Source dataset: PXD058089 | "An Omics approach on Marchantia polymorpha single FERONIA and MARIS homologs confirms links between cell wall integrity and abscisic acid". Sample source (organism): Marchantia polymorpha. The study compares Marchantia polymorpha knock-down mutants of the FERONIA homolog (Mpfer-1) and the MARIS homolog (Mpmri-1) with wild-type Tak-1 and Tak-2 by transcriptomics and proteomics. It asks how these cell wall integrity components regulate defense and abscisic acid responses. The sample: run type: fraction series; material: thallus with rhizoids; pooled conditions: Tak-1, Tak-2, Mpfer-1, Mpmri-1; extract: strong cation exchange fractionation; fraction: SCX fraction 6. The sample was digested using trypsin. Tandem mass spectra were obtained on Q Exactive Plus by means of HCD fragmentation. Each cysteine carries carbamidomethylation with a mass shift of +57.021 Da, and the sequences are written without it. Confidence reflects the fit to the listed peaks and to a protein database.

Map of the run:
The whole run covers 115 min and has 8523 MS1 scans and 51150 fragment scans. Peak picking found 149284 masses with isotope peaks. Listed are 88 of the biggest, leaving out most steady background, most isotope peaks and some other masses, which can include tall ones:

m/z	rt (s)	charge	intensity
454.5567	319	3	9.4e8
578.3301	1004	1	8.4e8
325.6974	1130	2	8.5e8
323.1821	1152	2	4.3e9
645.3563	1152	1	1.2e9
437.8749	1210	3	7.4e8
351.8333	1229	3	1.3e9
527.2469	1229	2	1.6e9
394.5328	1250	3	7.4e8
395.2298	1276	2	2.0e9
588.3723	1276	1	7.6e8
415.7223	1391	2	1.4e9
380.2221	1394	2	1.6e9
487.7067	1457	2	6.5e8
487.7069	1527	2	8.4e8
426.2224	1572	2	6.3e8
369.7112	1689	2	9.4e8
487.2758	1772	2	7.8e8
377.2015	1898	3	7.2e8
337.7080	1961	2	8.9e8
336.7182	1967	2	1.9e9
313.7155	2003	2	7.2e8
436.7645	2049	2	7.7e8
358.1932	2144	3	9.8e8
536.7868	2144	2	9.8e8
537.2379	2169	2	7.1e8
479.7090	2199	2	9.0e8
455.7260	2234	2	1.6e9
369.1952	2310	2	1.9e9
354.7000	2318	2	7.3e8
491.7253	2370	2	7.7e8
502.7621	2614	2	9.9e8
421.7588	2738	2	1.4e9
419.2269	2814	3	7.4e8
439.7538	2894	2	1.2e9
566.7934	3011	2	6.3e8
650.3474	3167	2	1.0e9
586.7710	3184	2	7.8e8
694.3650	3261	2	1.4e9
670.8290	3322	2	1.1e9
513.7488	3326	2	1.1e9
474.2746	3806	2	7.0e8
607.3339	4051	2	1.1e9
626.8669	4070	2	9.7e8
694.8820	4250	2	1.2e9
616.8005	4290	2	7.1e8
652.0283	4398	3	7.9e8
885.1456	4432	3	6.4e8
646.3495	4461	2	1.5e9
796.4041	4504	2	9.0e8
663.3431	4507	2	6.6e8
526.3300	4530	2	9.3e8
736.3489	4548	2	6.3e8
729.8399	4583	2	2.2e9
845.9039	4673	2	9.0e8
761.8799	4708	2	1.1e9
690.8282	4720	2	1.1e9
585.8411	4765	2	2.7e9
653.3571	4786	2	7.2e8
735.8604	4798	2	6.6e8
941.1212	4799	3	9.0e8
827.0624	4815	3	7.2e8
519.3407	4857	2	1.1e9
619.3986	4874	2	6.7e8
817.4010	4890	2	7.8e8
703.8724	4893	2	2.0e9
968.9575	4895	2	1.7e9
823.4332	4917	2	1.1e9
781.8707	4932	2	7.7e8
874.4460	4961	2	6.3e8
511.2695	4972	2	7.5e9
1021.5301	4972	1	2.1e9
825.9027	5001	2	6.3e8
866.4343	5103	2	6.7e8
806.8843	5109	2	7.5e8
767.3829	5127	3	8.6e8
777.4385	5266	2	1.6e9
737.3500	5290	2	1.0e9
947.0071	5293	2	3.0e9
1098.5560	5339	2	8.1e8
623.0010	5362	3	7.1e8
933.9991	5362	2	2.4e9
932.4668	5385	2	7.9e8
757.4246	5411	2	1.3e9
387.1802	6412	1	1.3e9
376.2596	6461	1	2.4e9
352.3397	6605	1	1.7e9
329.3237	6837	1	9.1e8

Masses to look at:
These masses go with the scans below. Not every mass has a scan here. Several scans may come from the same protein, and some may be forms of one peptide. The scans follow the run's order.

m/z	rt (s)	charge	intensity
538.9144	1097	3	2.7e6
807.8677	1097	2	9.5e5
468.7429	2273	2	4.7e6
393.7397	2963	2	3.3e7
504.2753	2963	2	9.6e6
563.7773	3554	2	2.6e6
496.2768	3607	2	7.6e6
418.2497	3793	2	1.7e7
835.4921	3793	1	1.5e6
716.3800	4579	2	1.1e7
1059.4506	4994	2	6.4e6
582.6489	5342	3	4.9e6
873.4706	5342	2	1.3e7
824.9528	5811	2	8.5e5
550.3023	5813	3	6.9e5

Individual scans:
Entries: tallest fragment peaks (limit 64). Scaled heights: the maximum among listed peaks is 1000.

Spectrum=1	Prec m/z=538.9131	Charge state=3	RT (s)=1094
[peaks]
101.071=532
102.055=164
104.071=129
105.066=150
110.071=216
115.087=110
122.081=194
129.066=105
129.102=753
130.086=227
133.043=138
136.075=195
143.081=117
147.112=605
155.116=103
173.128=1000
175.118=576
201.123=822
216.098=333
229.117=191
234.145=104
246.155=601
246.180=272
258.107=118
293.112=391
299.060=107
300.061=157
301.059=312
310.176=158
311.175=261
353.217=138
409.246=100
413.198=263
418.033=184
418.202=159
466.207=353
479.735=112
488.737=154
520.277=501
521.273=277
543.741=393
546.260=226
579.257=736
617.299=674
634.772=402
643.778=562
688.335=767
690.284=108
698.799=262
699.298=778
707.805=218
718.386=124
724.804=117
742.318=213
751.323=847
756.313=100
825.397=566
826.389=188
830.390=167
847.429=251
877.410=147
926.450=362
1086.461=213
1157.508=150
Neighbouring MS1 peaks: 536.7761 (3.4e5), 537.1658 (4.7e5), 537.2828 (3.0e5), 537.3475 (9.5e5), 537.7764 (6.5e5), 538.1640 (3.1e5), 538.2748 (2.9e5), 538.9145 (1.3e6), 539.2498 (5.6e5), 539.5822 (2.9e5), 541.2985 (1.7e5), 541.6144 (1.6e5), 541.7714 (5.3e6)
Candidate: LSQEACTHAAQNER (prob. 99%)
Fragment annotation: imm(Q) = 101.071 | imm(E) = 102.055 | imm(H) = 110.071 | int. AA-CO = 115.087 | imm(C(cam)) = 133.043 | int. AA = 143.081 | a2 = 173.128 | y1 = 175.118 | b2 = 201.123 | int. SQ = 216.098 | int. QE = 258.107 | b3-H2O = 311.175 | y7^2 = 413.198 | y3 = 418.202 | y9^2 = 543.741 | y4 = 546.260 | y10^2 = 579.257 | y5 = 617.299 | y11-H2O^2 = 634.772 | y11^2 = 643.778 | y6 = 688.335 | y12-H2O^2 = 698.799 | y12-NH3^2 = 699.298 | y12^2 = 707.805 | y13-H2O^2 = 742.318 | y13^2 = 751.323 | y7 = 825.397 | y8 = 926.450 | y9 = 1086.461 | y10 = 1157.508

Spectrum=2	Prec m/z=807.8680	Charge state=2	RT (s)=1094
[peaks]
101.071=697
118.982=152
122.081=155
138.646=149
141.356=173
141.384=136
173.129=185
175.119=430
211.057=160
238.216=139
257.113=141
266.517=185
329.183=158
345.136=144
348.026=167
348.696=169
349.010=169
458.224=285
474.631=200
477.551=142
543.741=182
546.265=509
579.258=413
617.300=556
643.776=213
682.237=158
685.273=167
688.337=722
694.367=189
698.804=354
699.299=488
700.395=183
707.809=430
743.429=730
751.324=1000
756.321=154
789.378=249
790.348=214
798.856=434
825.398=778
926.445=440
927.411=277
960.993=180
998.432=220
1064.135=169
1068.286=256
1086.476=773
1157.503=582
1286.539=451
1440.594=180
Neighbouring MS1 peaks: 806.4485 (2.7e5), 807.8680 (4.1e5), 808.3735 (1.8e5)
Same neutral mass as scan 1, in a different charge state and at about the same time. Shared peaks include that scan's y8, y9, y9^2, y10, y10^2, y11^2, y12^2 and y13^2.
Candidate: LSQEACTHAAQNER (prob. 99%)
Fragment annotation: imm(Q) = 101.071 | a2 = 173.129 | y1 = 175.119 | b3 = 329.183 | b4 = 458.224 | y9^2 = 543.741 | y4 = 546.265 | y10^2 = 579.258 | y5 = 617.300 | y11^2 = 643.776 | y6 = 688.337 | y12-H2O^2 = 698.804 | y12-NH3^2 = 699.299 | y12^2 = 707.809 | y13^2 = 751.324 | b7 = 790.348 | precursor-H2O^2 = 798.856 | y7 = 825.398 | y8 = 926.445 | b8 = 927.411 | b9 = 998.432 | y9 = 1086.476 | y10 = 1157.503 | y11 = 1286.539 | b13 = 1440.594

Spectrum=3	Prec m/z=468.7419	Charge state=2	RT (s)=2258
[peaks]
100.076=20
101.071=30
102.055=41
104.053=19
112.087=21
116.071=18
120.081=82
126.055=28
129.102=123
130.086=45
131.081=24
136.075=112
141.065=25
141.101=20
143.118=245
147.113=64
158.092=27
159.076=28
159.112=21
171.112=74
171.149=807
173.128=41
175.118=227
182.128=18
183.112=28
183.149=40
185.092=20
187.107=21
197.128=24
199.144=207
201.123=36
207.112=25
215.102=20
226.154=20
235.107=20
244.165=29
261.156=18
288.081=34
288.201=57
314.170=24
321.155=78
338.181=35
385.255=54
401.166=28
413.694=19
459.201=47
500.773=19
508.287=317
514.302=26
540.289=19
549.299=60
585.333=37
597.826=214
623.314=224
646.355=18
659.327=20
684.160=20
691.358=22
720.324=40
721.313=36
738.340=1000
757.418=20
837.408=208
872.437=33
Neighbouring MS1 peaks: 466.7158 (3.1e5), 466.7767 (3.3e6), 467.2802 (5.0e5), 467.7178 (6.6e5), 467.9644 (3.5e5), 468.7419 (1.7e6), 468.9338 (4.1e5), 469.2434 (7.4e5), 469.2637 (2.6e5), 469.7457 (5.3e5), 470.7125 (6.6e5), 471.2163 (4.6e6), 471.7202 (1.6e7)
Candidate: VVDDGLYR (prob. 99%)
Fragment annotation: imm(R-NH3) = 112.087 | imm(Y) = 136.075 | int. GL-CO = 143.118 | y1-NH3 = 158.092 | int. GL = 171.112 | a2 = 171.149 | y1 = 175.118 | int. VD-CO = 187.107 | b2 = 199.144 | int. VD = 215.102 | int. DDG = 288.081 | b3 = 314.170 | y2-NH3 = 321.155 | y2 = 338.181 | int. DDGL = 401.166 | y4 = 508.287 | y5 = 623.314 | y6-H2O = 720.324 | y6-NH3 = 721.313 | y6 = 738.340 | y7 = 837.408

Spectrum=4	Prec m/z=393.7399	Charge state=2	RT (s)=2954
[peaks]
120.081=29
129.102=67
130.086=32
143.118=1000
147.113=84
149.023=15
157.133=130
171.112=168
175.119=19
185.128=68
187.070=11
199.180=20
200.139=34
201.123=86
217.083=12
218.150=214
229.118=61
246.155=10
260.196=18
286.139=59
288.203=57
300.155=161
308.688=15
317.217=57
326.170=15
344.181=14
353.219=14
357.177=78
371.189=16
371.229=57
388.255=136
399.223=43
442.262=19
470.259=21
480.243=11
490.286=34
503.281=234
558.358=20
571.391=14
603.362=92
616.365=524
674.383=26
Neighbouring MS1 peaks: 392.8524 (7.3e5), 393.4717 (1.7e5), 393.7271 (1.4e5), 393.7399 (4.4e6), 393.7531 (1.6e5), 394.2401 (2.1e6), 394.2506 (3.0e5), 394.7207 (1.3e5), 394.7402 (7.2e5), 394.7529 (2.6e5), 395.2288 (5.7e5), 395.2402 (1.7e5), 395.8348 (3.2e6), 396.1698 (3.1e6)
Candidate: GIIDAVAK (prob. 99%)
Fragment annotation: y1-H2O = 129.102 | y1-NH3 = 130.086 | a2 = 143.118 | y1 = 147.113 | b2 = 171.112 | int. DA = 187.070 | y2-H2O = 200.139 | y2-NH3 = 201.123 | y2 = 218.150 | int. ID = 229.118 | int. DAV = 286.139 | int. IDA = 300.155 | y6^2 = 308.688 | y3 = 317.217 | int. DAVA = 357.177 | y4-NH3 = 371.229 | y4 = 388.255 | b4 = 399.223 | a5 = 442.262 | b5 = 470.259 | y5 = 503.281 | y6 = 616.365

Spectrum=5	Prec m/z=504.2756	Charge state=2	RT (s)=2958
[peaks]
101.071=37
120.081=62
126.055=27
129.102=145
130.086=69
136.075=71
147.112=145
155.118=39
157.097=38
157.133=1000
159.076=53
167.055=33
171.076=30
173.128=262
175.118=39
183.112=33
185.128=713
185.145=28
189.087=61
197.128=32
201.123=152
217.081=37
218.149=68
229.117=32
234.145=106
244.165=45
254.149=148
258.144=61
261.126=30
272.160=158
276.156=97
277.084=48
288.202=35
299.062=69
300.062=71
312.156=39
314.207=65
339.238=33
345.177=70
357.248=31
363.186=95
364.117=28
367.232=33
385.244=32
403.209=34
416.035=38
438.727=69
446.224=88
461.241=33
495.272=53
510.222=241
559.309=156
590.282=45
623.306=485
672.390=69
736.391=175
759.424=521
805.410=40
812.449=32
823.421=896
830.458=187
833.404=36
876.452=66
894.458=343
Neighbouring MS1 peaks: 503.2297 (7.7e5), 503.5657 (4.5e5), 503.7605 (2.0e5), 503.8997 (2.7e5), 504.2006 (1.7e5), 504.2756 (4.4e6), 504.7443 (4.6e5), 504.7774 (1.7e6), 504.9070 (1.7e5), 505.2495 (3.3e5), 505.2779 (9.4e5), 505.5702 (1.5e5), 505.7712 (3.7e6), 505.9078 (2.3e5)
Candidate: LASLLM(ox)ESK (prob. 99%)
Fragment annotation: y1-H2O = 129.102 | y1-NH3 = 130.086 | y1 = 147.112 | a2 = 157.133 | int. AS = 159.076 | int. SL-CO = 173.128 | int. SL-H2O = 183.112 | b2 = 185.128 | int. ES-CO = 189.087 | int. SL = 201.123 | int. ES = 217.081 | y2 = 234.145 | a3 = 244.165 | b3-H2O = 254.149 | int. LM(ox) = 261.126 | b3 = 272.160 | int. M(ox)E = 277.084 | y5^2 = 312.156 | int. SLL = 314.207 | y3-H2O = 345.177 | a4 = 357.248 | y3 = 363.186 | int. M(ox)ES = 364.117 | b4-H2O = 367.232 | b4 = 385.244 | y7-H2O^2 = 403.209 | y8-H2O^2 = 438.727 | y4-CH4SO = 446.224 | int. SLLM(ox) = 461.241 | precursor-H2O^2 = 495.272 | y4 = 510.222 | y5-CH4SO = 559.309 | y5 = 623.306 | y6-CH4SO = 672.390 | y6 = 736.391 | y7-CH4SO = 759.424 | y7-H2O = 805.410 | y7 = 823.421 | y8-CH4SO = 830.458 | y8-H2O = 876.452 | y8 = 894.458

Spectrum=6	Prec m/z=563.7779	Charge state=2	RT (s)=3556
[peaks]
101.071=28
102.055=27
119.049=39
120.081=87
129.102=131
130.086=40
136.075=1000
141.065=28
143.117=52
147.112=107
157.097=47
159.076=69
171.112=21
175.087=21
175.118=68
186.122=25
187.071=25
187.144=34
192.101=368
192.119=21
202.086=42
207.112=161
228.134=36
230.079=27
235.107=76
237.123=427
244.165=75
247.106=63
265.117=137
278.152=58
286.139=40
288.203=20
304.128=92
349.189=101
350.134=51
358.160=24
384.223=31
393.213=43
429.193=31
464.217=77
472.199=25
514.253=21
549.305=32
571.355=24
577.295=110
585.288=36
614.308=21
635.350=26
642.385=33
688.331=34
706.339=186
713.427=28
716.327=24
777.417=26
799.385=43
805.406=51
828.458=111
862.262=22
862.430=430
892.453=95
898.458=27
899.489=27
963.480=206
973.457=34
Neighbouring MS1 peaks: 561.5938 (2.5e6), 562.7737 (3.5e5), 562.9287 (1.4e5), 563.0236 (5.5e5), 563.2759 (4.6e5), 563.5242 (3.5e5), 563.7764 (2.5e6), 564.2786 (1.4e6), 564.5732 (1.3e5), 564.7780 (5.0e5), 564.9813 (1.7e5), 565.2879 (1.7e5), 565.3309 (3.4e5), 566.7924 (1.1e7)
Candidate: YTGVELDAMK (prob. 99%)
Fragment annotation: imm(E) = 102.055 | y1-H2O = 129.102 | y1-NH3 = 130.086 | imm(Y) = 136.075 | int. TG-H2O = 141.065 | y1 = 147.112 | int. GV = 157.097 | int. TG = 159.076 | int. DA = 187.071 | a2 = 237.123 | b2-H2O = 247.106 | b2 = 265.117 | y2 = 278.152 | int. GVE = 286.139 | b3-H2O = 304.128 | y3 = 349.189 | int. ELD = 358.160 | int. ELDA = 429.193 | y4 = 464.217 | y5 = 577.295 | y6-H2O = 688.331 | y6 = 706.339 | y7 = 805.406 | y8 = 862.430 | y9 = 963.480

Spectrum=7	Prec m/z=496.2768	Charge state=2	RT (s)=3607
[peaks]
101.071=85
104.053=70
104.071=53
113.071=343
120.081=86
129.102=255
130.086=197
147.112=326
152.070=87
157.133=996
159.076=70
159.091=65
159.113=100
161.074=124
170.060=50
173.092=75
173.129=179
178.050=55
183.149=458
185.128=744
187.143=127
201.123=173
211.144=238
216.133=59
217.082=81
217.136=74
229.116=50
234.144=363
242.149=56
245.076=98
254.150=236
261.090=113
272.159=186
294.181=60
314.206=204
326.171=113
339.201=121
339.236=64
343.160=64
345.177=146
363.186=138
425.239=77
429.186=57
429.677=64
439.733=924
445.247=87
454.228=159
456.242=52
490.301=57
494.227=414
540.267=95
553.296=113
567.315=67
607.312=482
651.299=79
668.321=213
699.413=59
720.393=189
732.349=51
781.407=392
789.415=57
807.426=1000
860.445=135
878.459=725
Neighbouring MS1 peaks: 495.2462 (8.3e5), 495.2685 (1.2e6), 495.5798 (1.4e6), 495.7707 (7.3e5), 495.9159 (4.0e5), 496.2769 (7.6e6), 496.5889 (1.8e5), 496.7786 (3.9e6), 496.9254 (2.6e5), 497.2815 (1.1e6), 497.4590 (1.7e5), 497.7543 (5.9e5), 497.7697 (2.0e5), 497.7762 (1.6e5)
Against scan 5, the neutral mass is about 16.00 Da lighter. Recurring here: that scan's b2, b3, y1, y2 and y3. Shifted by that mass: scan 5's y4 to 494.227, y5 to 607.312, y6 to 720.393, y7 to 807.426, y8 to 878.459.
Candidate: LASLLMESK (prob. 99%)
Fragment annotation: imm(M) = 104.053 | y1-H2O = 129.102 | y1-NH3 = 130.086 | y1 = 147.112 | a2 = 157.133 | int. AS = 159.076 | int. SL-CO = 173.129 | b2 = 185.128 | int. SL = 201.123 | y2-H2O = 216.133 | int. ES = 217.082 | y2 = 234.144 | b3-H2O = 254.150 | int. ME = 261.090 | b3 = 272.159 | int. SLL = 314.206 | y3-H2O = 345.177 | y3 = 363.186 | y8^2 = 439.733 | int. SLLM = 445.247 | y4 = 494.227 | y5 = 607.312 | y6 = 720.393 | y7-H2O = 789.415 | y7 = 807.426 | y8-H2O = 860.445 | y8 = 878.459

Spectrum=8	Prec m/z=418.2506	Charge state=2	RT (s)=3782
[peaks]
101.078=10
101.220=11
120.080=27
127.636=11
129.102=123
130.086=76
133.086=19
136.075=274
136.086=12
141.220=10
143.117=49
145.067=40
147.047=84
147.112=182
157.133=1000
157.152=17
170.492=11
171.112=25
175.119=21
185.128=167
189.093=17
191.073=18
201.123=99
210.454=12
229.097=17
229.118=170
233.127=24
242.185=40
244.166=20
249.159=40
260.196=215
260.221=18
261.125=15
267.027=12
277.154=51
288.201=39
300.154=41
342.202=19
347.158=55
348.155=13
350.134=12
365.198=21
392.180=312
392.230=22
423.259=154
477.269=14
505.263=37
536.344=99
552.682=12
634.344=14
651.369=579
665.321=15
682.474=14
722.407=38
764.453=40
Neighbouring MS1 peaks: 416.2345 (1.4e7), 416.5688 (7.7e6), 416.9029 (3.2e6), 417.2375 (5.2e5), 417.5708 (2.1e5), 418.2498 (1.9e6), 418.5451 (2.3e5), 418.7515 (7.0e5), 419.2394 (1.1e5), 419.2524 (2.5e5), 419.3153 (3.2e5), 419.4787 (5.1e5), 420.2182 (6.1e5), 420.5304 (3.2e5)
Candidate: AIDIYLK (prob. 99%)
Fragment annotation: y1-H2O = 129.102 | y1-NH3 = 130.086 | imm(Y) = 136.075 | y1 = 147.112 | a2 = 157.133 | b2 = 185.128 | int. ID-CO = 201.123 | int. ID = 229.118 | y2-H2O = 242.185 | int. IY-CO = 249.159 | y2 = 260.196 | int. IY = 277.154 | b3 = 300.154 | int. IDI = 342.202 | int. DIY = 392.180 | y3 = 423.259 | int. IDIY = 505.263 | y4 = 536.344 | y5-NH3 = 634.344 | y5 = 651.369 | y6 = 764.453

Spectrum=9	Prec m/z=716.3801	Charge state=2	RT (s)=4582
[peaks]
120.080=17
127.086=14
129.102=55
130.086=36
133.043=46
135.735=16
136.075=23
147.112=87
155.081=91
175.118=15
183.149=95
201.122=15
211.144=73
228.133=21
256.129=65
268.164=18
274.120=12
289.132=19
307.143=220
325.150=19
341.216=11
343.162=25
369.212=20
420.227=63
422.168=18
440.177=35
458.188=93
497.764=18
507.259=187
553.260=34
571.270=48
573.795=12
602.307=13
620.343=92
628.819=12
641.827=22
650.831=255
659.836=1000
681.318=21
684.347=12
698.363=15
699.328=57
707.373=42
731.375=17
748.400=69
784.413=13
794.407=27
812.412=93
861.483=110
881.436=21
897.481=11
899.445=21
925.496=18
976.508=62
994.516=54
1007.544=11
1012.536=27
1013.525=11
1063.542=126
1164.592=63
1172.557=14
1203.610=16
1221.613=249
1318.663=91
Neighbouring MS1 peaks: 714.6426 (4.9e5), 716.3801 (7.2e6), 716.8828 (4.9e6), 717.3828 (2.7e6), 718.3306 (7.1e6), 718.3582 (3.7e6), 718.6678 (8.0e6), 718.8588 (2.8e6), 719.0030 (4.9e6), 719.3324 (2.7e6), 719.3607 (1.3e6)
Candidate: IPGTSDLQISLCK (prob. 99%)
Fragment annotation: int. PG-CO = 127.086 | y1-H2O = 129.102 | y1-NH3 = 130.086 | imm(C(cam)) = 133.043 | y1 = 147.112 | int. PG = 155.081 | a2 = 183.149 | int. IS = 201.122 | b2 = 211.144 | int. PGT = 256.129 | b3 = 268.164 | int. LC = 274.120 | y2-H2O = 289.132 | y2 = 307.143 | a4 = 341.216 | int. PGTS = 343.162 | b4 = 369.212 | y3 = 420.227 | int. PGTSD = 458.188 | y4 = 507.259 | b6-H2O = 553.260 | b6 = 571.270 | y10-H2O^2 = 573.795 | y11-H2O^2 = 602.307 | y5 = 620.343 | y12-H2O^2 = 650.831 | y12^2 = 659.836 | precursor-H2O^2 = 707.373 | y6-NH3 = 731.375 | y6 = 748.400 | a8 = 784.413 | b8-H2O = 794.407 | b8 = 812.412 | y7 = 861.483 | b9 = 925.496 | y8 = 976.508 | b10-H2O = 994.516 | b10 = 1012.536 | y9 = 1063.542 | y10 = 1164.592 | y11-H2O = 1203.610 | y11 = 1221.613 | y12 = 1318.663

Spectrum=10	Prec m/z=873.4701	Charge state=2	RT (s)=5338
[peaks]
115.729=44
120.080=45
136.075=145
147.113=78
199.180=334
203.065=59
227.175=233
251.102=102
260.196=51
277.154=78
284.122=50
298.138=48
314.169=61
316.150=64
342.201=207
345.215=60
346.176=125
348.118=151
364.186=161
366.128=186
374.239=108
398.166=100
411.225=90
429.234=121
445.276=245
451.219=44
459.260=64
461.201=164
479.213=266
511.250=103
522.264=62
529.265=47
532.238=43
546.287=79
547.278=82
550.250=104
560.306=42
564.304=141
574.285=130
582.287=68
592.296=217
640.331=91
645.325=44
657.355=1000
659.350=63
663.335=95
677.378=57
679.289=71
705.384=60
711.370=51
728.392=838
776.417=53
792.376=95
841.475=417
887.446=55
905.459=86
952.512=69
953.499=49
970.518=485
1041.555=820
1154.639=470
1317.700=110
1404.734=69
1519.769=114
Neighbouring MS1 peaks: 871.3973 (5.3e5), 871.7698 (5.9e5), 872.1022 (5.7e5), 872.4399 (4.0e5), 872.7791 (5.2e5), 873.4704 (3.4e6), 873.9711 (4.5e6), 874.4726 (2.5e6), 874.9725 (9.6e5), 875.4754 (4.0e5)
Candidate: LLDSYLAEIAPDANLK (prob. 99%)
Fragment annotation: imm(Y) = 136.075 | y1 = 147.113 | a2 = 199.180 | int. DS = 203.065 | b2 = 227.175 | int. SY = 251.102 | y2 = 260.196 | int. YL = 277.154 | int. APD = 284.122 | int. LDS-H2O = 298.138 | int. LAE = 314.169 | int. LDS = 316.150 | b3 = 342.201 | int. SYL-H2O = 346.176 | int. DSY-H2O = 348.118 | int. SYL = 364.186 | int. DSY = 366.128 | y3 = 374.239 | int. PDAN = 398.166 | b4-H2O = 411.225 | b4 = 429.234 | y4 = 445.276 | int. LDSY = 479.213 | int. PDANL = 511.250 | y5 = 560.306 | a5 = 564.304 | b5-H2O = 574.285 | b5 = 592.296 | y6-NH3 = 640.331 | y6 = 657.355 | y12^2 = 659.350 | b6 = 705.384 | y7-NH3 = 711.370 | y7 = 728.392 | b7 = 776.417 | y8 = 841.475 | b8-H2O = 887.446 | b8 = 905.459 | y9-H2O = 952.512 | y9-NH3 = 953.499 | y9 = 970.518 | y10 = 1041.555 | y11 = 1154.639 | y12 = 1317.700 | y13 = 1404.734 | y14 = 1519.769

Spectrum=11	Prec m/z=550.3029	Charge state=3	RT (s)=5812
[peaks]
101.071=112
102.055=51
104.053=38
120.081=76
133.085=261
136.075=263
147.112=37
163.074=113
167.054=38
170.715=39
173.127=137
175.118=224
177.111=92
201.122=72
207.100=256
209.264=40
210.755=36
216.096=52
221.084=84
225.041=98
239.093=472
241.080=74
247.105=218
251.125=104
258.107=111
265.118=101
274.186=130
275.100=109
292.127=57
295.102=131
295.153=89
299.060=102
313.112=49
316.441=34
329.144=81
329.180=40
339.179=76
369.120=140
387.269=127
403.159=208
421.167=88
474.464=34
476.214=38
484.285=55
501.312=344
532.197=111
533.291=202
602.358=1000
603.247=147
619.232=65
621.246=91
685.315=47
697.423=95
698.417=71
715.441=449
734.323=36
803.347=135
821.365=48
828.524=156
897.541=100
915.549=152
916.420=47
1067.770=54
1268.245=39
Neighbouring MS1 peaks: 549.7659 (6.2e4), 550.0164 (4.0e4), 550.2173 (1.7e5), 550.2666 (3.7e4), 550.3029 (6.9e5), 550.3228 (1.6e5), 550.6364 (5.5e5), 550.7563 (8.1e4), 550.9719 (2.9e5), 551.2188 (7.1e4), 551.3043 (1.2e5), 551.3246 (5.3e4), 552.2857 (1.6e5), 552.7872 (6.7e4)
Candidate: EYQEALSLLTNLVR (prob. 99%)
Fragment annotation: imm(Q) = 101.071 | a1 = 102.055 | imm(Y) = 136.075 | int. LS-CO = 173.127 | y1 = 175.118 | int. LS = 201.122 | int. TN = 216.096 | int. QE = 258.107 | a2 = 265.118 | y2 = 274.186 | b2-H2O = 275.100 | int. YQ = 292.127 | int. QEA = 329.144 | int. LTN = 329.180 | y3 = 387.269 | b3-H2O = 403.159 | b3 = 421.167 | y4-NH3 = 484.285 | y4 = 501.312 | b4-H2O = 532.197 | y5 = 602.358 | b5 = 621.246 | y6-H2O = 697.423 | y6-NH3 = 698.417 | y6 = 715.441 | b6 = 734.323 | b7-H2O = 803.347 | b7 = 821.365 | y7 = 828.524 | y8-H2O = 897.541 | y8 = 915.549

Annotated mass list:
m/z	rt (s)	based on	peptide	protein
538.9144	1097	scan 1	LSQEACTHAAQNER	NPH3 domain-containing protein (A0A176WCD9)
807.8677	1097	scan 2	LSQEACTHAAQNER	NPH3 domain-containing protein (A0A176WCD9)
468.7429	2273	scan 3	VVDDGLYR	NPH3 domain-containing protein (A0A176WCD9)
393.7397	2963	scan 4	GIIDAVAK	PCI domain-containing protein (A0A176VSE1)
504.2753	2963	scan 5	LASLLM(ox)ESK	PCI domain-containing protein (A0A176VSE1)
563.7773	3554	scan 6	YTGVELDAMK	PCI domain-containing protein (A0A176VSE1)
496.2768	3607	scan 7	LASLLMESK	PCI domain-containing protein (A0A176VSE1)
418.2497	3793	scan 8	AIDIYLK	NPH3 domain-containing protein (A0A176WCD9)
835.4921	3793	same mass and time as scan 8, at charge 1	AIDIYLK	NPH3 domain-containing protein (A0A176WCD9)
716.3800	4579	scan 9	IPGTSDLQISLCK	PCI domain-containing protein (A0A176VSE1)
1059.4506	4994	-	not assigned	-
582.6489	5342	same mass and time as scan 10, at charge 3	LLDSYLAEIAPDANLK	NPH3 domain-containing protein (A0A176WCD9)
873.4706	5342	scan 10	LLDSYLAEIAPDANLK	NPH3 domain-containing protein (A0A176WCD9)
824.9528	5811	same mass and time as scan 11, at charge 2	EYQEALSLLTNLVR	PCI domain-containing protein (A0A176VSE1)
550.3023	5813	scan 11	EYQEALSLLTNLVR	PCI domain-containing protein (A0A176VSE1)

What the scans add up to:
- Scans 1, 2, 3, 8 and 10: 4 peptides of NPH3 domain-containing protein (AXG93_1513s1120, A0A176WCD9). These scans cover residues 517-532, 549-563 and 585-598 of its 743 residues.
- Scans 4, 5, 6, 7, 9 and 11: 5 peptides of PCI domain-containing protein (AXG93_620s1090, A0A176VSE1). These scans cover residues 221-241, 263-285 and 408-417 of its 552 residues.